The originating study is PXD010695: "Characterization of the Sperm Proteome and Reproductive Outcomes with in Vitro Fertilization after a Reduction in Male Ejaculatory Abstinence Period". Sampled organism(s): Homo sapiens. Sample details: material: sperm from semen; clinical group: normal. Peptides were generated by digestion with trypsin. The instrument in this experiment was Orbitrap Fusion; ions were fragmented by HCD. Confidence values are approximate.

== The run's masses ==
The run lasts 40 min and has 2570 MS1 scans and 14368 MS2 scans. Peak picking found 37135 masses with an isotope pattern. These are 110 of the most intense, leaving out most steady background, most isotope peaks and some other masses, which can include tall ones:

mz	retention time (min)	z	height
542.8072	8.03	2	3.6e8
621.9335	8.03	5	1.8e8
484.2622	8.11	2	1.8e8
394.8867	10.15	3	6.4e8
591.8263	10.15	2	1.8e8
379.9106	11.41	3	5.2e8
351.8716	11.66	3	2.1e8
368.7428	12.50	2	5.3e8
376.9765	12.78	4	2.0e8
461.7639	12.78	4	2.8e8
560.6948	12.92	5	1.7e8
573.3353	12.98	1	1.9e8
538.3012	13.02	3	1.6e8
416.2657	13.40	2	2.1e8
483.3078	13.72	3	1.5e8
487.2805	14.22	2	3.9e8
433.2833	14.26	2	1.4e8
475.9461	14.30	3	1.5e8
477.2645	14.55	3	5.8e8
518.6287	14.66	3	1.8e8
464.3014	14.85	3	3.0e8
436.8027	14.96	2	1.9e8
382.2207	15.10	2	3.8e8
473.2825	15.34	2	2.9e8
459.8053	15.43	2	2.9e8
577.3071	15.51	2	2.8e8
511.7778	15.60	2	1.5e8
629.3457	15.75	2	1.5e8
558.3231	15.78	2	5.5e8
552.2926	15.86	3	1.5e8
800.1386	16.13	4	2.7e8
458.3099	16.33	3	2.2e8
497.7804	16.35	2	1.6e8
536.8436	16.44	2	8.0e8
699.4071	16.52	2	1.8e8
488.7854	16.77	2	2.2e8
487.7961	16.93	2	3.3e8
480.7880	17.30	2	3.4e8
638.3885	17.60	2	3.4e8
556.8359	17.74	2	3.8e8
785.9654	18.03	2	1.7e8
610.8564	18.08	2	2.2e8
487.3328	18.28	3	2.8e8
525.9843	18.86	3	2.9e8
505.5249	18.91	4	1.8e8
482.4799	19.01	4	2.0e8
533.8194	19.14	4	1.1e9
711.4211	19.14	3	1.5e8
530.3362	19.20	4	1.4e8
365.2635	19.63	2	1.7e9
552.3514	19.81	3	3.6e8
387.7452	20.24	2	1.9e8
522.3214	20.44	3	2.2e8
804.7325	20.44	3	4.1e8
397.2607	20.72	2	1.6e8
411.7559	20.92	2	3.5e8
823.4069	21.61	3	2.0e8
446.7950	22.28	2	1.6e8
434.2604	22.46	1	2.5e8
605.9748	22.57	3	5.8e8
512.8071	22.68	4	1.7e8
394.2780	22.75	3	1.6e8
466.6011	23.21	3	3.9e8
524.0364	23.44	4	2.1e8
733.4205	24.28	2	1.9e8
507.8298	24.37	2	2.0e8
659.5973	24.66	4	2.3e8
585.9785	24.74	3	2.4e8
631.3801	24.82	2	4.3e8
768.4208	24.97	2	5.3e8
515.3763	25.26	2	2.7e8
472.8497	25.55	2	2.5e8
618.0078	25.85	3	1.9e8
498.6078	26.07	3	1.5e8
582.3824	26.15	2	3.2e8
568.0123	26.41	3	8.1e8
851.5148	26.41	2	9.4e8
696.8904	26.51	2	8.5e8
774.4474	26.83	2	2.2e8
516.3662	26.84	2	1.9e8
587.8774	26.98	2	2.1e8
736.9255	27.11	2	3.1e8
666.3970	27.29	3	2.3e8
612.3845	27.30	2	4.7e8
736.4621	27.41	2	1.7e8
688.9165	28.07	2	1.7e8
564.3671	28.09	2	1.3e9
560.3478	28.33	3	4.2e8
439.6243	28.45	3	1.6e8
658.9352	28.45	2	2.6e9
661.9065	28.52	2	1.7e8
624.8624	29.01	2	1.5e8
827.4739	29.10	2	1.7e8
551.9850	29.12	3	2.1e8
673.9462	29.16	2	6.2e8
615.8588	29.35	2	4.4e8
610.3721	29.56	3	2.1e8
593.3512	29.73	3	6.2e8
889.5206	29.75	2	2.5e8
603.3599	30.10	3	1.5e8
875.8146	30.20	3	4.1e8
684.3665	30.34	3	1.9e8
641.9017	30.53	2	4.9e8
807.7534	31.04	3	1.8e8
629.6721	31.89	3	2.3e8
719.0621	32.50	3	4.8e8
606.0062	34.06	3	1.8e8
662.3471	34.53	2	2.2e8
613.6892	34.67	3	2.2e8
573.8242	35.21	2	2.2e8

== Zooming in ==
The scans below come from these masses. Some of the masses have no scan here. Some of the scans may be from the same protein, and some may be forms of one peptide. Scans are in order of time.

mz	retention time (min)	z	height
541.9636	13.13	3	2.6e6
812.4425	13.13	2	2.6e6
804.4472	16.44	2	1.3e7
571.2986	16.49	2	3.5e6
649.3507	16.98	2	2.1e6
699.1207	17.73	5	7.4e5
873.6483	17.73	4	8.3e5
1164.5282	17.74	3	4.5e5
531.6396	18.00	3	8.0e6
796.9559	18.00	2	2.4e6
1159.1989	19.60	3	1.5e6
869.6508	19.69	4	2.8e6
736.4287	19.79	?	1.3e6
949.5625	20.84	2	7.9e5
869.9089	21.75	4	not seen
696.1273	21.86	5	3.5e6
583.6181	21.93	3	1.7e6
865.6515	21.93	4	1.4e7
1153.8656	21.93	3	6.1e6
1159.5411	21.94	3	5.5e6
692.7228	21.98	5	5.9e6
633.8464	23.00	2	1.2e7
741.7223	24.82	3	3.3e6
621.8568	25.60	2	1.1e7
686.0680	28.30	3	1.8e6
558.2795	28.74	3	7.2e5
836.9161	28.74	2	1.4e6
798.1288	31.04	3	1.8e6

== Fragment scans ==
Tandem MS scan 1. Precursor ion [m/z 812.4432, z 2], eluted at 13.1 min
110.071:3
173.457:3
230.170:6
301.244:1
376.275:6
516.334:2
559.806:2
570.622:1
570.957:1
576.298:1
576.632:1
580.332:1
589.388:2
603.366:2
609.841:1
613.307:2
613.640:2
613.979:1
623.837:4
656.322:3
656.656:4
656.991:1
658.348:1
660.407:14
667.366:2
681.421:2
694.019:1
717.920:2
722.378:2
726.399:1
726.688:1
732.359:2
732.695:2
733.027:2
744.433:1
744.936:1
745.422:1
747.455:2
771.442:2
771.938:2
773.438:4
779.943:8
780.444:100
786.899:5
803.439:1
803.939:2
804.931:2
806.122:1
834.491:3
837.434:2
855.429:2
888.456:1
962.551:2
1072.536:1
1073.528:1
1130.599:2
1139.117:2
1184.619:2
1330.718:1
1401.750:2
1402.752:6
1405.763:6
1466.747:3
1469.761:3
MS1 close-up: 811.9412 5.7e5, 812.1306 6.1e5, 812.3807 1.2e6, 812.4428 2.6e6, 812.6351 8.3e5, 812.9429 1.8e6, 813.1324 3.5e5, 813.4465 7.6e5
Call: [Acetyl]-M[Oxidation]DK[TMT6plex]QSSAGGVK[TMT6plex]
P(correct): 0.90
Protein: Sperm protein associated with the nucleus on the X chromosome A (SPANXA1, Q9NS26) (or a close relative)
Fragment matches:
  230.170 whole tag
  376.275 y1
  589.388 y4
  660.407 y9++
  717.920 y10++
  726.399 b4-CH4SO
  747.455 y6
  780.444 precursor-CH4SO++
  803.439 precursor-H2O++
  803.939 precursor-NH3++
  834.491 y7
  962.551 y8
  1184.619 b10-CH4SO

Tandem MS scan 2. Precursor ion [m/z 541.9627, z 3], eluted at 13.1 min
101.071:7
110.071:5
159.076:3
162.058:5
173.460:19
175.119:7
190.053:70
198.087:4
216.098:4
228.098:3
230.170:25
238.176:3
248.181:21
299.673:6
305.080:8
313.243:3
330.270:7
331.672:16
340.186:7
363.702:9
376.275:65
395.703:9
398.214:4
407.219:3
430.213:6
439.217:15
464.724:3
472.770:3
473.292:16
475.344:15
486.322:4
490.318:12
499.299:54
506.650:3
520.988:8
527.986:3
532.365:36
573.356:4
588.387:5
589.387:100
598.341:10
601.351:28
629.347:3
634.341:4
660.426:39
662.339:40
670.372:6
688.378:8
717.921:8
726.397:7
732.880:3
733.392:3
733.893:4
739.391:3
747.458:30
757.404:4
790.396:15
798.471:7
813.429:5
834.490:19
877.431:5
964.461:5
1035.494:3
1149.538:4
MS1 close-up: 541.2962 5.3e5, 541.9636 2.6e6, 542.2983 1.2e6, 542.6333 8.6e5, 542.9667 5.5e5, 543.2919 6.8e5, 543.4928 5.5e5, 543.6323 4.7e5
The same neutral mass as scan 1, in a different charge state and at about the same time. The peaks in common include that scan's y1, y4, y6, y7 and y10++.
Call: [Acetyl]-M[Oxidation]DK[TMT6plex]QSSAGGVK[TMT6plex]
P(correct): 0.99
Protein: Sperm protein associated with the nucleus on the X chromosome A (SPANXA1, Q9NS26) (or a close relative)
Fragment matches:
  101.071 immonium Q
  159.076 internal SA
  162.058 a1
  190.053 b1
  198.087 internal QS-H2O
  216.098 internal QS
  230.170 whole tag
  238.176 y2++
  305.080 b2
  331.672 b3++
  376.275 y1
  395.703 b4++
  430.213 b5-H2O++
  439.217 b5++
  472.770 y8-H2O++
  473.292 internal DK[TMT6plex]
  475.344 y2
  486.322 internal K[TMT6plex]Q
  532.365 y3
  573.356 internal K[TMT6plex]QS
  589.387 y4
  598.341 b3-CH4SO
  601.351 internal DK[TMT6plex]Q
  634.341 a3
  660.426 y5
  662.339 b3
  688.378 internal DK[TMT6plex]QS
  717.921 y10++
  726.397 b4-CH4SO
  747.458 y6
  790.396 b4
  813.429 b5-CH4SO
  834.490 y7
  877.431 b5
  964.461 b6
  1035.494 b7
  1149.538 b9

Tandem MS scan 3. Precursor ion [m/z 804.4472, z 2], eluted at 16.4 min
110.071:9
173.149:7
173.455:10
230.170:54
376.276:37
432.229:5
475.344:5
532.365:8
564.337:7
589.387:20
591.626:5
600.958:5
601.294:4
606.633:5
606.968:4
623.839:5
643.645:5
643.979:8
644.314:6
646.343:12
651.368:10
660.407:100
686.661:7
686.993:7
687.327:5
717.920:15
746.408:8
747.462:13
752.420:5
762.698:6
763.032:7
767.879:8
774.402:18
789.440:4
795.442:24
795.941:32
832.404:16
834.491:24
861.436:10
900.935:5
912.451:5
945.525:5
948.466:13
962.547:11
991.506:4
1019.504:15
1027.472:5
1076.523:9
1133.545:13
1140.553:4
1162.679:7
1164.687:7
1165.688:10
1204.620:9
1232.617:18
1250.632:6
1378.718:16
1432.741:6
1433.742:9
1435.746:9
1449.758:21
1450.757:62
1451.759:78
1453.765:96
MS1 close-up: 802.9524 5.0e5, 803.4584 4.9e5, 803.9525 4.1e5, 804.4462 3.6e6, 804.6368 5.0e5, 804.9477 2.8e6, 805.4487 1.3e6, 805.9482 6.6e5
Against scan 2, this peptide measures about 15.99 Da lighter. Recurring here: that scan's y1, y2, y3, y4, y6, y7 and y10++. Shifted by that mass: scan 2's b3 to 646.343, b4 to 774.402, b5 to 861.436, b6 to 948.466, b7 to 1019.504.
Call: [Acetyl]-MDK[TMT6plex]QSSAGGVK[TMT6plex]
P(correct): 0.99
Protein: Sperm protein associated with the nucleus on the X chromosome A (SPANXA1, Q9NS26) (or a close relative)
Fragment matches:
  230.170 whole tag
  376.276 y1
  475.344 y2
  532.365 y3
  589.387 y4
  646.343 b3
  660.407 y9++
  717.920 y10++
  746.408 a4
  747.462 y6
  774.402 b4
  795.442 precursor-H2O++
  795.941 precursor-H2O++ isotope
  834.491 y7
  861.436 b5
  945.525 y8-NH3
  948.466 b6
  962.547 y8
  991.506 a7
  1019.504 b7
  1076.523 b8
  1133.545 b9
  1204.620 a10
  1232.617 b10

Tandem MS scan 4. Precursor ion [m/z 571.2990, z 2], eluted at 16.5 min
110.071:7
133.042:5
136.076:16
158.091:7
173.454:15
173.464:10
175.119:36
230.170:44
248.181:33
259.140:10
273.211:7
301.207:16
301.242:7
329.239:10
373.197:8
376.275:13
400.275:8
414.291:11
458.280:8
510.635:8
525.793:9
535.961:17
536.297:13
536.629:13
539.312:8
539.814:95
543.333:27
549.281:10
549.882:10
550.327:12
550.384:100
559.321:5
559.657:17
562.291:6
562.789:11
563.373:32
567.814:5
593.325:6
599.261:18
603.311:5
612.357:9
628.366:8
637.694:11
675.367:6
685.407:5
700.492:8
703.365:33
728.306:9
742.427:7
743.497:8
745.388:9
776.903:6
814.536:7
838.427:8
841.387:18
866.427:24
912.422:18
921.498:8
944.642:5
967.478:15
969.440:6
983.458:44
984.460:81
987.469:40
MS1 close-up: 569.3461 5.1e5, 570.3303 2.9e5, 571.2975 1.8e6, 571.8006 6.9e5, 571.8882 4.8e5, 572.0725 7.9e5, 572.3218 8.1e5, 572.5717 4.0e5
Call: [TMT6plex]-AIEC[Carbamidomethyl]YTR
P(correct): 0.99
Protein: RNA polymerase II-associated protein 3 (RPAP3, Q9H6T3)
Fragment matches:
  133.042 immonium C(cam)
  136.076 immonium Y
  158.091 y1-NH3
  175.119 y1
  230.170 whole tag
  259.140 y2-NH3
  273.211 a1
  301.207 b1
  414.291 b2
  543.333 b3
  562.291 precursor-H2O++
  562.789 precursor-NH3++
  599.261 y4
  675.367 a4
  703.365 b4
  728.306 y5
  838.427 a5
  841.387 y6
  866.427 b5
  967.478 b6

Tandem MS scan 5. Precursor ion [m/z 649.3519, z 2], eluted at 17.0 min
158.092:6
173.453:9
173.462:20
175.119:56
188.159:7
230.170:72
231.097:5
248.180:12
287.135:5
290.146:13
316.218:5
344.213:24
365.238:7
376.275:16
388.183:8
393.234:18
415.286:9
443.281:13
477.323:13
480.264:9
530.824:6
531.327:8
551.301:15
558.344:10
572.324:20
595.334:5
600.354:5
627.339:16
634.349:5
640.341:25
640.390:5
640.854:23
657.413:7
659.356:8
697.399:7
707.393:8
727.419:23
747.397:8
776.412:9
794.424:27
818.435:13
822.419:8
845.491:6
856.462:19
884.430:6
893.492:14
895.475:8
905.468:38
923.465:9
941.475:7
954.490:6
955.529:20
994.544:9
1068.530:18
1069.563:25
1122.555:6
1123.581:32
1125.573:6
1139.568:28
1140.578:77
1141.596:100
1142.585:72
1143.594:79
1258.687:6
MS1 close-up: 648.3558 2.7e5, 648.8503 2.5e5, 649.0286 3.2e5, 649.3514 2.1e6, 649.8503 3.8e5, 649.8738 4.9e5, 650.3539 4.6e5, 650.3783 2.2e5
Call: [TMT6plex]-YSAVGSVTER
P(correct): 0.99
Protein: Cation channel sperm-associated auxiliary subunit beta (CATSPERB, Q9H7T0)
Fragment matches:
  158.092 y1-NH3
  175.119 y1
  230.170 whole tag
  287.135 y2-NH3
  365.238 a1
  388.183 y3-NH3
  393.234 b1
  480.264 b2
  551.301 b3
  640.341 precursor-H2O++
  707.393 b5
  747.397 y7
  776.412 b6-H2O
  794.424 b6
  818.435 y8
  893.492 b7
  905.468 y9
  994.544 b8
  1123.581 b9
Another precursor seems to contribute: [TMT6plex]-NVESYTK[TMT6plex], 2+, precursor 649.88. Ions: y1 376.275, b2 443.281, y2 477.323, b3 572.324, y3 640.390, b4 659.356, y4 727.419, b5 822.419, y5 856.462, b6 923.465, y6 955.529

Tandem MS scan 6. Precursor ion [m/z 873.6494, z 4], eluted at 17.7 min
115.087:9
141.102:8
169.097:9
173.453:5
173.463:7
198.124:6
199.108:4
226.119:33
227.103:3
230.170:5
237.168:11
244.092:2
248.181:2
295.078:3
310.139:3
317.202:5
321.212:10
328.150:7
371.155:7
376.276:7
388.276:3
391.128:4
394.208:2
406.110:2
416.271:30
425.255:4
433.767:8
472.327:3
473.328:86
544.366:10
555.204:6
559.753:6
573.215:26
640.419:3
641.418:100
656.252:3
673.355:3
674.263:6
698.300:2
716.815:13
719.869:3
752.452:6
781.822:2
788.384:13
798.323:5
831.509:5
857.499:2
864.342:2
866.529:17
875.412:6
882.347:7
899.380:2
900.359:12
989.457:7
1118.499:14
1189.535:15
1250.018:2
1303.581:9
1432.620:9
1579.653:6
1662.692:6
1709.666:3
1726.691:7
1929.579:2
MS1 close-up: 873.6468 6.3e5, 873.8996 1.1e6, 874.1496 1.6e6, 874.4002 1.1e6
Call: [TMT6plex]-SVPC[Carbamidomethyl]DSNEANEM[Oxidation]M[Oxidation]PETPTGDSDPQPAPK[TMT6plex]
P(correct): 0.99
Protein: Sperm protein associated with the nucleus on the X chromosome A (SPANXA1, Q9NS26)
Fragment matches:
  141.102 internal PA-CO
  169.097 internal PA
  198.124 internal PQ-CO
  199.108 internal TP
  226.119 internal PQ
  227.103 internal PE
  230.170 whole tag
  237.168 y2++
  244.092 internal NE
  295.078 internal M[Oxidation]M[Oxidation]
  310.139 internal PET-H2O
  317.202 b1
  321.212 y4++
  328.150 internal PET
  371.155 internal PTGD
  376.276 y1
  388.276 a2
  391.128 internal NEM[Oxidation]
  394.208 internal PQPA
  416.271 b2
  425.255 y6-NH3++
  433.767 y6++
  473.328 y2
  544.366 y3
  573.215 internal PTGDSD
  641.418 y4
  673.355 b4
  719.869 y12++
  752.452 y5-NH3
  788.384 b5
  866.529 y6
  875.412 b6
  989.457 b7
  1118.499 b8
  1189.535 b9
  1303.581 b10
  1432.620 b11
  1579.653 b12
  1662.692 b13-CH4SO
  1709.666 b13-NH3
  1726.691 b13

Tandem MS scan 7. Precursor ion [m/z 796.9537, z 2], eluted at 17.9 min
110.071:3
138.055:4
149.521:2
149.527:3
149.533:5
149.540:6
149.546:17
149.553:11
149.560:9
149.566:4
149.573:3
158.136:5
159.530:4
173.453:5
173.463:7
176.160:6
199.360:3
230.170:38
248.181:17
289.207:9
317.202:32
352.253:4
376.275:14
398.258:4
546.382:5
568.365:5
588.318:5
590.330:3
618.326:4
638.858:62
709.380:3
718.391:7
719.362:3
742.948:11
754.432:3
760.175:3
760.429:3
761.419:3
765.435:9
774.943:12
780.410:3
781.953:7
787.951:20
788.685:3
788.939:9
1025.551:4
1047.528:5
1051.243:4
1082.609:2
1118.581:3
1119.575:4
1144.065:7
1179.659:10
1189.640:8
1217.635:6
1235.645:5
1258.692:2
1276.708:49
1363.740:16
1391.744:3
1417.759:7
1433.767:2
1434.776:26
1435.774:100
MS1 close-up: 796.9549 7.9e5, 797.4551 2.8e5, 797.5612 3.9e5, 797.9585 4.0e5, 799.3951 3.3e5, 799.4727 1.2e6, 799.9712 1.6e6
Call: [TMT6plex]-SPPGQVTEAVK[TMT6plex] + a sodium ion in place of a proton (+21.982 Da) (site open)
P(correct): 0.90
Protein: Aldo-keto reductase family 1 member B1 (AKR1B1, P15121)
Fragment matches:
  230.170 whole tag
  289.207 a1
  317.202 b1
  376.275 y1
  546.382 y3
  590.330 y9++
  638.858 y10++
  787.951 precursor-H2O++
  1047.528 b8
  1082.609 y8
  1179.659 y9
  1189.640 a10
  1217.635 b10
  1258.692 y10-H2O
  1276.708 y10

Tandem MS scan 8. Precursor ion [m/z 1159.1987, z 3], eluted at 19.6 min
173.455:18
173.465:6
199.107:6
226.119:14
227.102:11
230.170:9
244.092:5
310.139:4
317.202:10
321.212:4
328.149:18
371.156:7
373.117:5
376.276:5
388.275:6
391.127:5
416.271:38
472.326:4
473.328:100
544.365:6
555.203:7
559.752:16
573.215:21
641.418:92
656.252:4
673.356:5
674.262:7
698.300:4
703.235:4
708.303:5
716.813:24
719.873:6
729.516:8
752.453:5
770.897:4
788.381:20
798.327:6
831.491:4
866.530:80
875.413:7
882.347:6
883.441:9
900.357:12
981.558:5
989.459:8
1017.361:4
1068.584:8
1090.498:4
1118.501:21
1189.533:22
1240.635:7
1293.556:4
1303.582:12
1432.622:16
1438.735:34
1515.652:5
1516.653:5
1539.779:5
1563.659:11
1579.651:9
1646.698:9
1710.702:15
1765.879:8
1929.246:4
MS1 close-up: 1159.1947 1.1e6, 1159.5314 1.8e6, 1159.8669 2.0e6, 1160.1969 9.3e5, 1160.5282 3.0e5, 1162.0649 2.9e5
Relative to scan 6, the neutral mass is about 15.99 Da lighter. The peaks in common include scan 6's b11, y1, y2, y3, y4, y4++, y6 and y12++. Shifted by that mass: scan 6's b12 to 1563.659, b13 to 1710.702.
Call: [TMT6plex]-SVPC[Carbamidomethyl]DSNEANEMM[Oxidation]PETPTGDSDPQPAPK[TMT6plex]
P(correct): 0.60
Runners-up: [TMT6plex]-SVPC[Carbamidomethyl]DSNEANEM[Oxidation]MPETPTGDSDPQPAPK[TMT6plex] [0.35]
Protein: Sperm protein associated with the nucleus on the X chromosome A (SPANXA1, Q9NS26)
Fragment matches (first sequence):
  199.107 internal TP
  226.119 internal PQ
  227.102 internal PE
  230.170 whole tag
  244.092 internal NE
  310.139 internal PET-H2O
  317.202 b1
  321.212 y4++
  328.149 internal PET
  371.156 internal PTGD
  373.117 internal PC[Carbamidomethyl]D
  376.276 y1
  388.275 a2
  416.271 b2
  473.328 y2
  544.365 y3
  573.215 internal PTGDSD
  641.418 y4
  673.356 b4
  703.235 internal PC[Carbamidomethyl]DSNE
  719.873 y12++
  752.453 y5-NH3
  788.381 b5
  866.530 y6
  875.413 b6
  883.441 y15++
  981.558 y7
  989.459 b7
  1068.584 y8
  1090.498 a8
  1118.501 b8
  1189.533 b9
  1240.635 y10
  1303.582 b10
  1432.622 b11
  1438.735 y12
  1539.779 y13
  1563.659 b12
  1646.698 b13-CH4SO
  1710.702 b13
  1765.879 y15

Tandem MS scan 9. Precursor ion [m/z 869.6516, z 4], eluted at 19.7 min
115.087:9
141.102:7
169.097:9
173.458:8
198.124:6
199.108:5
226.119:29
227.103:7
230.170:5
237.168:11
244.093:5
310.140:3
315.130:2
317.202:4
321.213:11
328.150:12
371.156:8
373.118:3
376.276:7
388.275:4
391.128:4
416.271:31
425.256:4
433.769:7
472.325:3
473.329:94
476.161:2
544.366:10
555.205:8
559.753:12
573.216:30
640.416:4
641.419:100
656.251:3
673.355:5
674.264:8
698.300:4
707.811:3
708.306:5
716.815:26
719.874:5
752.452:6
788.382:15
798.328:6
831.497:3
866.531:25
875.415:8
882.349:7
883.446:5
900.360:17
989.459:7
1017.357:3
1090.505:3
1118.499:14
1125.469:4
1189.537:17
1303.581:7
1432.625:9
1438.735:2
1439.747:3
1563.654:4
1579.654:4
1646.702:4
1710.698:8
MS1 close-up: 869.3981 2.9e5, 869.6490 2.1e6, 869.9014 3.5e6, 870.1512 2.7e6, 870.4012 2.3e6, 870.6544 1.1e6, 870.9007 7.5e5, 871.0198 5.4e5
Against scan 6, this peptide measures about 15.99 Da lighter. Recurring here: scan 6's y2, y2++, y3, y4, y4++, y6, y6++ and y12++. Moved by the same mass: that scan's b13 to 1710.698.
Call: [TMT6plex]-SVPC[Carbamidomethyl]DSNEANEM[Oxidation]MPETPTGDSDPQPAPK[TMT6plex]
P(correct): 0.55
Runners-up: [TMT6plex]-SVPC[Carbamidomethyl]DSNEANEMM[Oxidation]PETPTGDSDPQPAPK[TMT6plex] [0.40]
Protein: Sperm protein associated with the nucleus on the X chromosome A (SPANXA1, Q9NS26)
Fragment matches (first sequence):
  141.102 internal PA-CO
  169.097 internal PA
  198.124 internal PQ-CO
  199.108 internal TP
  226.119 internal PQ
  227.103 internal PE
  230.170 whole tag
  237.168 y2++
  244.093 internal NE
  310.140 internal PET-H2O
  315.130 internal NEA
  317.202 b1
  321.213 y4++
  328.150 internal PET
  371.156 internal PTGD
  373.118 internal PC[Carbamidomethyl]D
  376.276 y1
  388.275 a2
  391.128 internal NEM[Oxidation]
  416.271 b2
  425.256 y6-NH3++
  433.769 y6++
  473.329 y2
  544.366 y3
  573.216 internal PTGDSD
  641.419 y4
  673.355 b4
  719.874 y12++
  752.452 y5-NH3
  788.382 b5
  866.531 y6
  875.415 b6
  883.446 y15++
  989.459 b7
  1090.505 a8
  1118.499 b8
  1189.537 b9
  1303.581 b10
  1432.625 b11
  1438.735 y12
  1439.747 y12 isotope
  1579.654 b12
  1646.702 b13-CH4SO
  1710.698 b13

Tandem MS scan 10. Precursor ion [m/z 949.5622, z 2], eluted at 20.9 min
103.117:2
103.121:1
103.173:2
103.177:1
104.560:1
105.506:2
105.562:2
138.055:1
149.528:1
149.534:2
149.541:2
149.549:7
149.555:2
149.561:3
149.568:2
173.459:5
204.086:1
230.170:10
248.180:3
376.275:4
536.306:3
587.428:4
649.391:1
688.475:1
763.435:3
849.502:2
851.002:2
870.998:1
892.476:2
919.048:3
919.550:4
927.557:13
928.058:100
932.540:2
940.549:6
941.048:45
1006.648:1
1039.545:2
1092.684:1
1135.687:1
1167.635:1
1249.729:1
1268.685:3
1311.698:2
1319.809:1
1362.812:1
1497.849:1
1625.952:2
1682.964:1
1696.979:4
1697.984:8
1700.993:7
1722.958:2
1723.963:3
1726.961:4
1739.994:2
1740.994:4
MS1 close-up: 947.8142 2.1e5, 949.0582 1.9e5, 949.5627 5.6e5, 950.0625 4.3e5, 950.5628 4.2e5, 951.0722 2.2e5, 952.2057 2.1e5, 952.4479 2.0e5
Call: [TMT6plex]-K[TMT6plex]TVTM[Oxidation]IVDC[Carbamidomethyl]K[TMT6plex]
P(correct): 0.55
Runners-up: [TMT6plex]-SK[TMT6plex]VFSQNC[Carbamidomethyl]IK[TMT6plex] [0.05]; anything else [0.40]
Protein: Collagen alpha-1(XI) chain (COL11A1, P12107), if the peptide is right
Fragment matches (first sequence):
  230.170 whole tag
  376.275 y1
  536.306 y2
  587.428 b1
  688.475 b2
  940.549 precursor-H2O++
  941.048 precursor-NH3++
  1362.812 b8

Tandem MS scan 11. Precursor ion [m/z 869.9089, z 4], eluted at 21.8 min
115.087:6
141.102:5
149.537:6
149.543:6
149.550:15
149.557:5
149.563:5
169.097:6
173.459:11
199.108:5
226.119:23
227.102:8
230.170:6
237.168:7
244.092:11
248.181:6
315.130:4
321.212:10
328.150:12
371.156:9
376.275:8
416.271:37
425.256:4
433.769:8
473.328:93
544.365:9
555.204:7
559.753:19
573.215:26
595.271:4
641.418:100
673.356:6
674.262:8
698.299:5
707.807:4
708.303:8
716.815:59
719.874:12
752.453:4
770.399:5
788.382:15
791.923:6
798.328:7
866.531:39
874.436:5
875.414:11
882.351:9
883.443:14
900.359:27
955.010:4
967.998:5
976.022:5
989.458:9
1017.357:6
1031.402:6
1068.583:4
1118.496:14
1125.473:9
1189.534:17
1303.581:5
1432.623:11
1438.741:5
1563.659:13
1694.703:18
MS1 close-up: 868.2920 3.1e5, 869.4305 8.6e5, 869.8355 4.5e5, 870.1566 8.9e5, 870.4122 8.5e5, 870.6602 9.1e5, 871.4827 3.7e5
Call: [TMT6plex]-SVPC[Carbamidomethyl]DSNEANEMM[Oxidation]PETPTGDSDPQPAPK[TMT6plex] picked at isotope +1
P(correct): 0.80
Runners-up: [TMT6plex]-SVPC[Carbamidomethyl]DSNEANEM[Oxidation]MPETPTGDSDPQPAPK[TMT6plex] picked at isotope +1 [0.05]
Protein: Sperm protein associated with the nucleus on the X chromosome A (SPANXA1, Q9NS26)
Fragment matches (first sequence):
  141.102 internal PA-CO
  169.097 internal PA
  199.108 internal TP
  226.119 internal PQ
  227.102 internal PE
  230.170 whole tag
  237.168 y2++
  244.092 internal NE
  315.130 internal NEA
  321.212 y4++
  328.150 internal PET
  371.156 internal PTGD
  376.275 y1
  416.271 b2
  425.256 y6-NH3++
  433.769 y6++
  473.328 y2
  544.365 y3
  573.215 internal PTGDSD
  641.418 y4
  673.356 b4
  719.874 y12++
  752.453 y5-NH3
  770.399 y13++
  788.382 b5
  866.531 y6
  874.436 y15-H2O++
  875.414 b6
  883.443 y15++
  989.458 b7
  1068.583 y8
  1118.496 b8
  1189.534 b9
  1303.581 b10
  1432.623 b11
  1438.741 y12
  1563.659 b12

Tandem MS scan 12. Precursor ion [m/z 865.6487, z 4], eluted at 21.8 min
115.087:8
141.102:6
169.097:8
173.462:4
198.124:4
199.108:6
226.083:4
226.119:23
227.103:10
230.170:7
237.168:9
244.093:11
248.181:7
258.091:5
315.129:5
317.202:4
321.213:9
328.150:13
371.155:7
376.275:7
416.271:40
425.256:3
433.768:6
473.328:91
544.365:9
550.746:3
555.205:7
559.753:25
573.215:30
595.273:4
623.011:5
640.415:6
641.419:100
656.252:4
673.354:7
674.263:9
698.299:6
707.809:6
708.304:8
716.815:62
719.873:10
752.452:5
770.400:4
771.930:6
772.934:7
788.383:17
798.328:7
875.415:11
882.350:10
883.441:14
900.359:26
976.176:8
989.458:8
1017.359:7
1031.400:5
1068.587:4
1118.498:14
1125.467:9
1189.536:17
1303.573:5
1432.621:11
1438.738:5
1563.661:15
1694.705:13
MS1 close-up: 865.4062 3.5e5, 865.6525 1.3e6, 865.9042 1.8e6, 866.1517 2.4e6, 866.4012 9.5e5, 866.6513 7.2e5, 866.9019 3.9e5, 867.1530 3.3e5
Relative to scan 6, this peptide measures about 32.00 Da lighter. The peaks in common include scan 6's y1, y2, y2++, y3, y4, y4++, y6++ and y12++. Moved by the same mass: that scan's b13 to 1694.705.
Call: [TMT6plex]-SVPC[Carbamidomethyl]DSNEANEMMPETPTGDSDPQPAPK[TMT6plex]
P(correct): 0.99
Protein: Sperm protein associated with the nucleus on the X chromosome A (SPANXA1, Q9NS26)
Fragment matches:
  141.102 internal PA-CO
  169.097 internal PA
  198.124 internal PQ-CO
  199.108 internal TP
  226.083 internal NE-H2O
  226.119 internal PQ
  227.103 internal PE
  230.170 whole tag
  237.168 y2++
  244.093 internal NE
  258.091 internal PC[Carbamidomethyl]
  315.129 internal NEA
  317.202 b1
  321.213 y4++
  328.150 internal PET
  371.155 internal PTGD
  376.275 y1
  416.271 b2
  425.256 y6-NH3++
  433.768 y6++
  473.328 y2
  544.365 y3
  573.215 internal PTGDSD
  641.419 y4
  673.354 b4
  719.873 y12++
  752.452 y5-NH3
  770.400 y13++
  788.383 b5
  875.415 b6
  883.441 y15++
  989.458 b7
  1068.587 y8
  1118.498 b8
  1189.536 b9
  1303.573 b10
  1432.621 b11
  1438.738 y12
  1563.661 b12
  1694.705 b13

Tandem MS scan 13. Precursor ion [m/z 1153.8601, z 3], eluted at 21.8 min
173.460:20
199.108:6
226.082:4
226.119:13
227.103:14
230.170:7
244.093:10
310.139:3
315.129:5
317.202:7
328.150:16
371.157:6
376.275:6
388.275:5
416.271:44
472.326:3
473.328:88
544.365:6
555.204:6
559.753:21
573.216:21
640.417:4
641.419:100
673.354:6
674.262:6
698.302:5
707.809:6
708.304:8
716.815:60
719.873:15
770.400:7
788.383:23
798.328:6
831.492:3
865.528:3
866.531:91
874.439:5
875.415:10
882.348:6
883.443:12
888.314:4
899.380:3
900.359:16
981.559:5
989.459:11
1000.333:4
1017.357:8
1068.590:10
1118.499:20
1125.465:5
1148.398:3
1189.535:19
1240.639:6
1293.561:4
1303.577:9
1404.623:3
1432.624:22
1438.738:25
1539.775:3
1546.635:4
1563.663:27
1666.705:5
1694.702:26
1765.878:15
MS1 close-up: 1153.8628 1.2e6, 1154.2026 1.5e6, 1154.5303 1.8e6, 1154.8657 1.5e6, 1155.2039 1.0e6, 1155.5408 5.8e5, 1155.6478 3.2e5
The same neutral mass as scan 12, at another charge and at about the same time. The peaks in common include that scan's y2, y3, y4, y8, y12, y12++, y13++ and y15++.
Call: [TMT6plex]-SVPC[Carbamidomethyl]DSNEANEMMPETPTGDSDPQPAPK[TMT6plex]
P(correct): 0.99
Protein: Sperm protein associated with the nucleus on the X chromosome A (SPANXA1, Q9NS26)
Fragment matches:
  199.108 internal TP
  226.082 internal NE-H2O
  226.119 internal PQ
  227.103 internal PE
  230.170 whole tag
  244.093 internal NE
  310.139 internal PET-H2O
  315.129 internal NEA
  317.202 b1
  328.150 internal PET
  371.157 internal PTGD
  376.275 y1
  388.275 a2
  416.271 b2
  473.328 y2
  544.365 y3
  573.216 internal PTGDSD
  641.419 y4
  673.354 b4
  719.873 y12++
  770.400 y13++
  788.383 b5
  866.531 y6
  874.439 y15-H2O++
  875.415 b6
  883.443 y15++
  981.559 y7
  989.459 b7
  1068.590 y8
  1118.499 b8
  1189.535 b9
  1240.639 y10
  1303.577 b10
  1404.623 a11
  1432.624 b11
  1438.738 y12
  1539.775 y13
  1546.635 b12-NH3
  1563.663 b12
  1666.705 a13
  1694.702 b13
  1765.878 y15

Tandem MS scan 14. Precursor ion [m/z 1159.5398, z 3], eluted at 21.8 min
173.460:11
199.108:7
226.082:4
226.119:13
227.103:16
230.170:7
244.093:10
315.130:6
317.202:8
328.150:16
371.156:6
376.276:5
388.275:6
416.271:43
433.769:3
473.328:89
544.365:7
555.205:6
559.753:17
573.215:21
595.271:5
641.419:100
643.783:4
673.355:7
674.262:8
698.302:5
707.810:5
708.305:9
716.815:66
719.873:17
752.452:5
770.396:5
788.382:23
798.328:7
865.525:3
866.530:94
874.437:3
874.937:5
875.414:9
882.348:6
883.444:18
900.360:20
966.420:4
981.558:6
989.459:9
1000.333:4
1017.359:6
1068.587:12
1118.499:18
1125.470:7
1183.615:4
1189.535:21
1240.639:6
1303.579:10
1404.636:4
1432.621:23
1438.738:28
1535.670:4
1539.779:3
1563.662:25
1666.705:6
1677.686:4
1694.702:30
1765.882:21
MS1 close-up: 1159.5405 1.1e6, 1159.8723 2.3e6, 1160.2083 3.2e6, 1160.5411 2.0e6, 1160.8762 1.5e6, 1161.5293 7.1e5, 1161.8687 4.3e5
Call: [TMT6plex]-SVPC[Carbamidomethyl]DSNEANEMM[Oxidation]PETPTGDSDPQPAPK[TMT6plex] picked at isotope +1
P(correct): 0.85
Runners-up: anything else [0.15]
Protein: Sperm protein associated with the nucleus on the X chromosome A (SPANXA1, Q9NS26)
Fragment matches:
  199.108 internal TP
  226.082 internal NE-H2O
  226.119 internal PQ
  227.103 internal PE
  230.170 whole tag
  244.093 internal NE
  315.130 internal NEA
  317.202 b1
  328.150 internal PET
  371.156 internal PTGD
  376.276 y1
  388.275 a2
  416.271 b2
  433.769 y6++
  473.328 y2
  544.365 y3
  573.215 internal PTGDSD
  641.419 y4
  673.355 b4
  719.873 y12++
  752.452 y5-NH3
  770.396 y13++
  788.382 b5
  866.530 y6
  874.437 y15-H2O++
  874.937 y15-NH3++
  875.414 b6
  883.444 y15++
  981.558 y7
  989.459 b7
  1068.587 y8
  1118.499 b8
  1183.615 y9
  1189.535 b9
  1240.639 y10
  1303.579 b10
  1404.636 a11
  1432.621 b11
  1438.738 y12
  1535.670 a12
  1539.779 y13
  1563.662 b12
  1765.882 y15

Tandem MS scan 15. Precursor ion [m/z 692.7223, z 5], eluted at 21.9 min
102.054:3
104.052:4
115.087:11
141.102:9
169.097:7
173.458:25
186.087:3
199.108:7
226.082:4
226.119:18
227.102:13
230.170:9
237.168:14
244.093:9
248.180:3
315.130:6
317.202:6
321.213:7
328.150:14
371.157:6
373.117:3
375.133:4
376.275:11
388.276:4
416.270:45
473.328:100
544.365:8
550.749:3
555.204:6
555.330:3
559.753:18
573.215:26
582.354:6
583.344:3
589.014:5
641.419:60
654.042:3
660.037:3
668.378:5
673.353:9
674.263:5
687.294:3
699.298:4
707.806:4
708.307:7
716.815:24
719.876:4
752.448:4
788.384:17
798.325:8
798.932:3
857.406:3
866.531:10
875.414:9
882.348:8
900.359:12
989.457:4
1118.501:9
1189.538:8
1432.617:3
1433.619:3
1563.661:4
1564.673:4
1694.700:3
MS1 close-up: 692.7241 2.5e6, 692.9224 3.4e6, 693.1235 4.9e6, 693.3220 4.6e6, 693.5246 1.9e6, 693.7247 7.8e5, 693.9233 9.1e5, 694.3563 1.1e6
Same neutral mass as scan 12, at another charge and at about the same time. Recurring here: that scan's b13, y1, y2, y2++, y3, y4, y4++ and y12++.
Call: [TMT6plex]-SVPC[Carbamidomethyl]DSNEANEMMPETPTGDSDPQPAPK[TMT6plex]
P(correct): 0.99
Protein: Sperm protein associated with the nucleus on the X chromosome A (SPANXA1, Q9NS26)
Fragment matches:
  102.054 immonium E
  104.052 immonium M
  141.102 internal PA-CO
  169.097 internal PA
  186.087 internal AN
  199.108 internal TP
  226.082 internal NE-H2O
  226.119 internal PQ
  227.102 internal PE
  230.170 whole tag
  237.168 y2++
  244.093 internal NE
  315.130 internal NEA
  317.202 b1
  321.213 y4++
  328.150 internal PET
  371.157 internal PTGD
  373.117 internal PC[Carbamidomethyl]D
  375.133 internal NEM
  376.275 y1
  388.276 a2
  416.270 b2
  473.328 y2
  544.365 y3
  573.215 internal PTGDSD
  641.419 y4
  673.353 b4
  719.876 y12++
  752.448 y5-NH3
  788.384 b5
  857.406 b6-H2O
  866.531 y6
  875.414 b6
  989.457 b7
  1118.501 b8
  1189.538 b9
  1432.617 b11
  1433.619 b11 isotope
  1563.661 b12
  1564.673 b12 isotope
  1694.700 b13

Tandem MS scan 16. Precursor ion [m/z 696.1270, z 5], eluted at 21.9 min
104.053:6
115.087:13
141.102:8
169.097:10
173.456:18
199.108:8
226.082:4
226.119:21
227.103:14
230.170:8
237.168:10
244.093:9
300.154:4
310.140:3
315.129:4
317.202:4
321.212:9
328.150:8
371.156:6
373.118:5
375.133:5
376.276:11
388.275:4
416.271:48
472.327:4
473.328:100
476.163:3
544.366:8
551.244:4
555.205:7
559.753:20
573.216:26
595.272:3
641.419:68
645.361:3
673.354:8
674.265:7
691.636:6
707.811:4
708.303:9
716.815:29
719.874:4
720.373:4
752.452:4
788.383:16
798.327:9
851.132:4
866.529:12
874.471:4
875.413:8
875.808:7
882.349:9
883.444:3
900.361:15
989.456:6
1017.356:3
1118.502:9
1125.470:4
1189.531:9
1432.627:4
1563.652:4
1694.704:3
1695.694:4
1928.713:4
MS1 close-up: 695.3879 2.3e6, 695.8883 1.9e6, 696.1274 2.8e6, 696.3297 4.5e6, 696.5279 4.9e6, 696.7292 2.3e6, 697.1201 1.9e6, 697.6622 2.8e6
Call: [TMT6plex]-SVPC[Carbamidomethyl]DSNEANEMM[Oxidation]PETPTGDSDPQPAPK[TMT6plex] picked at isotope +1
P(correct): 0.75
Runners-up: [TMT6plex]-SVPC[Carbamidomethyl]DSNEANEM[Oxidation]MPETPTGDSDPQPAPK[TMT6plex] picked at isotope +1 [0.15]
Protein: Sperm protein associated with the nucleus on the X chromosome A (SPANXA1, Q9NS26)
Fragment matches (first sequence):
  104.053 immonium M
  141.102 internal PA-CO
  169.097 internal PA
  199.108 internal TP
  226.082 internal NE-H2O
  226.119 internal PQ
  227.103 internal PE
  230.170 whole tag
  237.168 y2++
  244.093 internal NE
  300.154 internal TPT
  310.140 internal PET-H2O
  315.129 internal NEA
  317.202 b1
  321.212 y4++
  328.150 internal PET
  371.156 internal PTGD
  373.118 internal PC[Carbamidomethyl]D
  375.133 internal NEM
  376.276 y1
  388.275 a2
  416.271 b2
  473.328 y2
  544.366 y3
  573.216 internal PTGDSD
  641.419 y4
  645.361 a4
  673.354 b4
  719.874 y12++
  720.373 y12++ isotope
  752.452 y5-NH3
  788.383 b5
  866.529 y6
  875.413 b6
  883.444 y15++
  989.456 b7
  1118.502 b8
  1189.531 b9
  1432.627 b11
  1563.652 b12

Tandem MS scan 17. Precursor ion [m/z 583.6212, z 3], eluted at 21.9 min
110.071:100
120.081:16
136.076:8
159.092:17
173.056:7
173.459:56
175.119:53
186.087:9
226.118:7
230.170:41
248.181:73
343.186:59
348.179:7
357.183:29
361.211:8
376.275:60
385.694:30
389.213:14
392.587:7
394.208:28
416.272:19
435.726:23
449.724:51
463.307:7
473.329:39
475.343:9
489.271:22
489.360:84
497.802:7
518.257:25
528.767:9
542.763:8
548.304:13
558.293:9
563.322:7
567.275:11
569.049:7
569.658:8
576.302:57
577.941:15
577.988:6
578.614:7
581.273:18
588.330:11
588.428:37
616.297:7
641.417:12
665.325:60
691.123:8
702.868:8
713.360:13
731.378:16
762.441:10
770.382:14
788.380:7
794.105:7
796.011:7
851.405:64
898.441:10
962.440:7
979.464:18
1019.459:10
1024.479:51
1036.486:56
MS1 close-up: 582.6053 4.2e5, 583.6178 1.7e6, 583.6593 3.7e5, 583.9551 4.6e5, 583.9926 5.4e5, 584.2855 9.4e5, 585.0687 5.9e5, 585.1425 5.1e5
Call: [TMT6plex]-MQSHGQWFEVDR
P(correct): 0.99
Protein: Copine-4 (CPNE4, Q96A23)
Fragment matches:
  110.071 immonium H
  120.081 immonium F
  159.092 immonium W
  175.119 y1
  186.087 internal GQ
  230.170 whole tag
  348.179 b4-H2O++
  357.183 b4++
  361.211 b1
  385.694 b5++
  389.213 y3
  449.724 b6++
  489.271 b2
  518.257 y4
  542.763 b7++
  548.304 a3
  558.293 b3-H2O
  576.302 b3
  577.941 precursor-NH3+++
  616.297 b8++
  665.325 y5
  713.360 b4
  770.382 b5
  851.405 y6
  898.441 b6
  962.440 y7-NH3
  979.464 y7
  1019.459 y8-NH3
  1036.486 y8

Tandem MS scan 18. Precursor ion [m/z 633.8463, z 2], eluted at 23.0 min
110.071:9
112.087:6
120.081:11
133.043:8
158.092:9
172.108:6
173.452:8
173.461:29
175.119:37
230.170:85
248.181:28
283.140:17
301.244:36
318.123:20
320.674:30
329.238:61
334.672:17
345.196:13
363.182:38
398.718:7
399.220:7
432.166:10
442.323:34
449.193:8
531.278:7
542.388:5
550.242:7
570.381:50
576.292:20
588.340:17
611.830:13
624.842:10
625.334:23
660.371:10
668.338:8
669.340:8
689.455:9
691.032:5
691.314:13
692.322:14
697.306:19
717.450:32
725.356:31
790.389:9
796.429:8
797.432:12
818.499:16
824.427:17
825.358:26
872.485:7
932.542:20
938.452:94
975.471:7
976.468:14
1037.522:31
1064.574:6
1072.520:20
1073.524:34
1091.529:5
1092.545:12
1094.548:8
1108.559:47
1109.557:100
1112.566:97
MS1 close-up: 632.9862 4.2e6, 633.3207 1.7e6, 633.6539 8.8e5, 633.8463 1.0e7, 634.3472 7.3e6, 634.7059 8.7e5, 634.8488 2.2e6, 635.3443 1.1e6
Call: [TMT6plex]-VLQFTNC[Carbamidomethyl]R
P(correct): 0.99
Protein: N-acetylglucosamine-6-phosphate deacetylase (AMDHD2, Q9Y303)
Fragment matches:
  112.087 immonium R-NH3
  120.081 immonium F
  133.043 immonium C(cam)
  158.092 y1-NH3
  175.119 y1
  230.170 whole tag
  301.244 a1
  318.123 y2-NH3
  329.238 b1
  432.166 y3-NH3
  442.323 b2
  449.193 y3
  542.388 a3
  550.242 y4
  570.381 b3
  624.842 precursor-H2O++
  625.334 precursor-NH3++
  689.455 a4
  697.306 y5
  717.450 b4
  818.499 b5
  932.542 b6
  938.452 y7

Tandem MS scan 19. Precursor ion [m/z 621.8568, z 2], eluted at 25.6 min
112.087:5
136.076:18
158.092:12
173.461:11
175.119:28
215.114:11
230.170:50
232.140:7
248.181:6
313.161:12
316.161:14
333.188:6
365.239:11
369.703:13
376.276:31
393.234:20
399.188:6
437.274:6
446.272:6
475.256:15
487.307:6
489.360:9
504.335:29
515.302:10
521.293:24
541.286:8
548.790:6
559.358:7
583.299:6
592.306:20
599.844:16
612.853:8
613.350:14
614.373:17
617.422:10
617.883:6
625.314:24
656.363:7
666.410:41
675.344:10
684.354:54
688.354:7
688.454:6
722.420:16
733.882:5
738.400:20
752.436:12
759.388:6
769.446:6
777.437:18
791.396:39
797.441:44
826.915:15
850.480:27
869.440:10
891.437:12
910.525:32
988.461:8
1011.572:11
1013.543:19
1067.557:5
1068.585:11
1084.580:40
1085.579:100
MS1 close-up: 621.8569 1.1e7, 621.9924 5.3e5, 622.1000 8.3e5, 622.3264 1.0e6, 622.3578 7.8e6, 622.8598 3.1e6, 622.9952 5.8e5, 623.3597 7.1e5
Call: [TMT6plex]-YQYLLTGR
P(correct): 0.99
Protein: Metalloproteinase inhibitor 3 (TIMP3, P35625)
Fragment matches:
  112.087 immonium R-NH3
  136.076 immonium Y
  158.092 y1-NH3
  175.119 y1
  215.114 y2-NH3
  230.170 whole tag
  232.140 y2
  316.161 y3-NH3
  333.188 y3
  365.239 a1
  393.234 b1
  446.272 y4
  521.293 b2
  559.358 y5
  612.853 precursor-H2O++
  656.363 a3
  684.354 b3
  722.420 y6
  769.446 a4
  797.441 b4
  850.480 y7
  910.525 b5
  1011.572 b6
  1068.585 b7
Another precursor seems to contribute: [TMT6plex]-LGDVYVNDAFGTAHR, 3+, precursor 621.99. Ions: b3 515.302, y5 541.286, b4 614.373, y6 688.354, y7 759.388, b5 777.437, y9 988.461

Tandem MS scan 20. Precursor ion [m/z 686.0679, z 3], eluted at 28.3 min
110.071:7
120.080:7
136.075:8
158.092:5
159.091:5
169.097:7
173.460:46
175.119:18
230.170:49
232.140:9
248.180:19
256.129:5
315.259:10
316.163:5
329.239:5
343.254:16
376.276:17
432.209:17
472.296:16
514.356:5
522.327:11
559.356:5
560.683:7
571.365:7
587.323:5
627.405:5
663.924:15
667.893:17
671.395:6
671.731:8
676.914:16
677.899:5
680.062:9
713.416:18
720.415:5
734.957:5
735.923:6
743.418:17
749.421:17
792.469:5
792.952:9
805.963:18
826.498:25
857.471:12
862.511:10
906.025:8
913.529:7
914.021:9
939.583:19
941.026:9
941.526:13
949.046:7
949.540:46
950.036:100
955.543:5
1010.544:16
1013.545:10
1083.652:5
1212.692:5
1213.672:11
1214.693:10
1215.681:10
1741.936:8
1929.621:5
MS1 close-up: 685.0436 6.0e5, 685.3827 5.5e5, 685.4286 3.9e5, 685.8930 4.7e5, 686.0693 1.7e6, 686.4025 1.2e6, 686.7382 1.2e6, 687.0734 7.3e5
Compared with scan 19, the neutral mass is about 813.48 Da heavier. The peaks in common include scan 19's y1, y2 and y5.
Call: [TMT6plex]-LEVN[Deamidated]K[TMT6plex]YQYLLTGR
P(correct): 0.99
Protein: Metalloproteinase inhibitor 3 (TIMP3, P35625)
Fragment matches:
  136.075 immonium Y
  158.092 y1-NH3
  175.119 y1
  230.170 whole tag
  232.140 y2
  315.259 a1
  316.163 y3-NH3
  343.254 b1
  472.296 b2
  522.327 b5++
  559.356 y5
  571.365 b3
  667.893 b7++
  680.062 precursor-H2O+++
  743.418 y10++
  749.421 b8++
  792.952 y11++
  805.963 b9++
  857.471 y12++
  862.511 b10++
  1013.545 y8

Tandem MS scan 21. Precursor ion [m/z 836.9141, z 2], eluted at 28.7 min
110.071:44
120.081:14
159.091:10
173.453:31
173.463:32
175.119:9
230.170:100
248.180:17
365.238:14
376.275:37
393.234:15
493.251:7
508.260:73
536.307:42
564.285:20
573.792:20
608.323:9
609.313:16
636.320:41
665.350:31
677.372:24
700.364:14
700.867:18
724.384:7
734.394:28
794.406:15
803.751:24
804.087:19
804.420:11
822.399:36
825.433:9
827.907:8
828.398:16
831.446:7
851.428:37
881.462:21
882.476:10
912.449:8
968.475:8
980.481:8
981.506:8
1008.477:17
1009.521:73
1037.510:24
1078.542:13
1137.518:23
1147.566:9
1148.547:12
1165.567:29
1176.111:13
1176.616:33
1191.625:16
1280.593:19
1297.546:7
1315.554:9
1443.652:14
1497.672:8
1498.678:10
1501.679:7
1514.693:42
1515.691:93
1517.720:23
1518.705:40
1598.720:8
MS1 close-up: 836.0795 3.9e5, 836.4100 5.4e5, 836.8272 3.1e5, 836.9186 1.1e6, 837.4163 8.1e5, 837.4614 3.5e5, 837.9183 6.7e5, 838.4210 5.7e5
Call: [TMT6plex]-YDQWWEC[Carbamidomethyl]K[TMT6plex]
P(correct): 0.99
Protein: E3 ubiquitin-protein ligase HECTD3 (HECTD3, Q5T447)
Fragment matches:
  159.091 immonium W
  230.170 whole tag
  365.238 a1
  376.275 y1
  393.234 b1
  508.260 b2
  536.307 y2
  608.323 a3
  636.320 b3
  665.350 y3
  794.406 a4
  822.399 b4
  827.907 precursor-H2O++
  828.398 precursor-NH3++
  851.428 y4
  980.481 a5
  1008.477 b5
  1037.510 y5
  1137.518 b6
  1148.547 y6-NH3
  1165.567 y6
  1280.593 y7
  1297.546 b7

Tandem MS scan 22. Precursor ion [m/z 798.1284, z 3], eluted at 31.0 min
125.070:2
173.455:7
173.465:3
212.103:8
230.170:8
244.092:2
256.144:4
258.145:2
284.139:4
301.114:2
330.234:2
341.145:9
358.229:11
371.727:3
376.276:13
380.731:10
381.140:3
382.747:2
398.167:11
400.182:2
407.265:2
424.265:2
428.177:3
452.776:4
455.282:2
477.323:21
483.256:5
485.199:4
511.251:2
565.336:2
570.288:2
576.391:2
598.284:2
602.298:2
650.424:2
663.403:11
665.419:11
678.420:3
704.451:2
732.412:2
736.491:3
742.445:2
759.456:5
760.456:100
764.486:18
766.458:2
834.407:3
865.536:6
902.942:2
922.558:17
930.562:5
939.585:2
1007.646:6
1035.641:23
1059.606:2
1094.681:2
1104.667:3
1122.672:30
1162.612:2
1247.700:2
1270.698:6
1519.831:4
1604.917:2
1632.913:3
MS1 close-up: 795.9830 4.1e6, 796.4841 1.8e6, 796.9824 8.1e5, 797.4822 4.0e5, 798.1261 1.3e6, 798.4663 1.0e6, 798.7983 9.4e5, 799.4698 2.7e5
Call: [TMT6plex]-QPPLVTGISPNEGIPWTK[TMT6plex]
P(correct): 0.99
Protein: Exocyst complex component 2 (EXOC2, Q96KP1)
Fragment matches:
  212.103 internal PN
  230.170 whole tag
  244.092 internal NE
  256.144 internal PW-CO
  258.145 internal VTG
  284.139 internal PW
  301.114 internal NEG
  330.234 a1
  341.145 internal PNE
  358.229 b1
  371.727 y4-H2O++
  376.276 y1
  380.731 y4++
  398.167 internal PNEG
  407.265 internal PPLV
  428.177 internal SPNE
  455.282 b2
  477.323 y2
  511.251 internal PNEGI
  565.336 internal PPLVTG
  663.403 y3
  665.419 b4
  736.491 a5
  742.445 y4-H2O
  760.456 y4
  764.486 b5
  865.536 b6
  922.558 b7
  930.562 y6
  1007.646 a8
  1035.641 b8
  1059.606 y7
  1094.681 a9
  1104.667 b9-H2O
  1122.672 b9
  1270.698 y9
  1519.831 b13
  1604.917 a14
  1632.913 b14

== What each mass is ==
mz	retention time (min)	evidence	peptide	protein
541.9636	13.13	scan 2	[Acetyl]-M[Oxidation]DK[TMT6plex]QSSAGGVK[TMT6plex]	SPANXA1 (or a close relative)
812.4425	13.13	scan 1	[Acetyl]-M[Oxidation]DK[TMT6plex]QSSAGGVK[TMT6plex]	SPANXA1 (or a close relative)
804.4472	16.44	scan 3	[Acetyl]-MDK[TMT6plex]QSSAGGVK[TMT6plex]	SPANXA1 (or a close relative)
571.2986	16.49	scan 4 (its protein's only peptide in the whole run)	[TMT6plex]-AIEC[Carbamidomethyl]YTR	RPAP3 (rests on one peptide)
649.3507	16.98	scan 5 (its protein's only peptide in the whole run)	[TMT6plex]-YSAVGSVTER	CATSPERB (rests on one peptide)
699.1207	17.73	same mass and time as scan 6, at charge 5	[TMT6plex]-SVPC[Carbamidomethyl]DSNEANEM[Oxidation]M[Oxidation]PETPTGDSDPQPAPK[TMT6plex]	SPANXA1
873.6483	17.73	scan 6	[TMT6plex]-SVPC[Carbamidomethyl]DSNEANEM[Oxidation]M[Oxidation]PETPTGDSDPQPAPK[TMT6plex]	SPANXA1
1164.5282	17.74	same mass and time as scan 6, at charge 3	[TMT6plex]-SVPC[Carbamidomethyl]DSNEANEM[Oxidation]M[Oxidation]PETPTGDSDPQPAPK[TMT6plex]	SPANXA1
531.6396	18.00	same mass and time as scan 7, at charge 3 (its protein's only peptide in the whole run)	[TMT6plex]-SPPGQVTEAVK[TMT6plex] and a sodium ion in place of a proton (+21.982 Da), position not fixed by the fragments	AKR1B1 (rests on one peptide)
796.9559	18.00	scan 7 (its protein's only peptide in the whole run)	[TMT6plex]-SPPGQVTEAVK[TMT6plex] with a sodium ion in place of a proton (+21.982 Da) (unlocalised)	AKR1B1 (rests on one peptide)
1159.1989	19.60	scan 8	[TMT6plex]-SVPC[Carbamidomethyl]DSNEANEMM[Oxidation]PETPTGDSDPQPAPK[TMT6plex] (site uncertain)	SPANXA1
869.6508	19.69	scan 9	[TMT6plex]-SVPC[Carbamidomethyl]DSNEANEM[Oxidation]MPETPTGDSDPQPAPK[TMT6plex] (site uncertain)	SPANXA1
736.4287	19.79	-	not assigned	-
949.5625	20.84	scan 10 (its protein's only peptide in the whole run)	[TMT6plex]-K[TMT6plex]TVTM[Oxidation]IVDC[Carbamidomethyl]K[TMT6plex] (uncertain)	COL11A1, if the peptide is right (rests on one peptide)
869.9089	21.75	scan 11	[TMT6plex]-SVPC[Carbamidomethyl]DSNEANEMM[Oxidation]PETPTGDSDPQPAPK[TMT6plex] picked at isotope +1 (site uncertain)	SPANXA1
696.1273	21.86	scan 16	[TMT6plex]-SVPC[Carbamidomethyl]DSNEANEMM[Oxidation]PETPTGDSDPQPAPK[TMT6plex] picked at isotope +1 (site uncertain)	SPANXA1
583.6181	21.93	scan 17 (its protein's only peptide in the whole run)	[TMT6plex]-MQSHGQWFEVDR	CPNE4 (rests on one peptide)
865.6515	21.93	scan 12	[TMT6plex]-SVPC[Carbamidomethyl]DSNEANEMMPETPTGDSDPQPAPK[TMT6plex]	SPANXA1
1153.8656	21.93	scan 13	[TMT6plex]-SVPC[Carbamidomethyl]DSNEANEMMPETPTGDSDPQPAPK[TMT6plex]	SPANXA1
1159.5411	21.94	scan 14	[TMT6plex]-SVPC[Carbamidomethyl]DSNEANEMM[Oxidation]PETPTGDSDPQPAPK[TMT6plex] picked at isotope +1	SPANXA1
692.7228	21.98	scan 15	[TMT6plex]-SVPC[Carbamidomethyl]DSNEANEMMPETPTGDSDPQPAPK[TMT6plex]	SPANXA1
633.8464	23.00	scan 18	[TMT6plex]-VLQFTNC[Carbamidomethyl]R	AMDHD2
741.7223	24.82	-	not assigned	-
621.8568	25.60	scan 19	[TMT6plex]-YQYLLTGR	TIMP3
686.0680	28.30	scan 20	[TMT6plex]-LEVN[Deamidated]K[TMT6plex]YQYLLTGR	TIMP3
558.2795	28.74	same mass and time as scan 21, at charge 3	[TMT6plex]-YDQWWEC[Carbamidomethyl]K[TMT6plex]	HECTD3
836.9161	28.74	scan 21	[TMT6plex]-YDQWWEC[Carbamidomethyl]K[TMT6plex]	HECTD3
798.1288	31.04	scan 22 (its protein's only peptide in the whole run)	[TMT6plex]-QPPLVTGISPNEGIPWTK[TMT6plex]	EXOC2 (rests on one peptide)

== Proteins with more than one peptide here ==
- Scans 1, 2, 3, 6, 8, 9, 11, 12, 13, 14, 15 and 16: 2 peptides of Sperm protein associated with the nucleus on the X chromosome A (SPANXA1, Q9NS26). These scans cover residues 1-11 and 13-40 of its 97 residues. 1 of the peptides could also come from a close relative.
- Scans 19 and 20: 2 peptides of Metalloproteinase inhibitor 3 (TIMP3, P35625). These scans cover residues 95-107 of its 211 residues.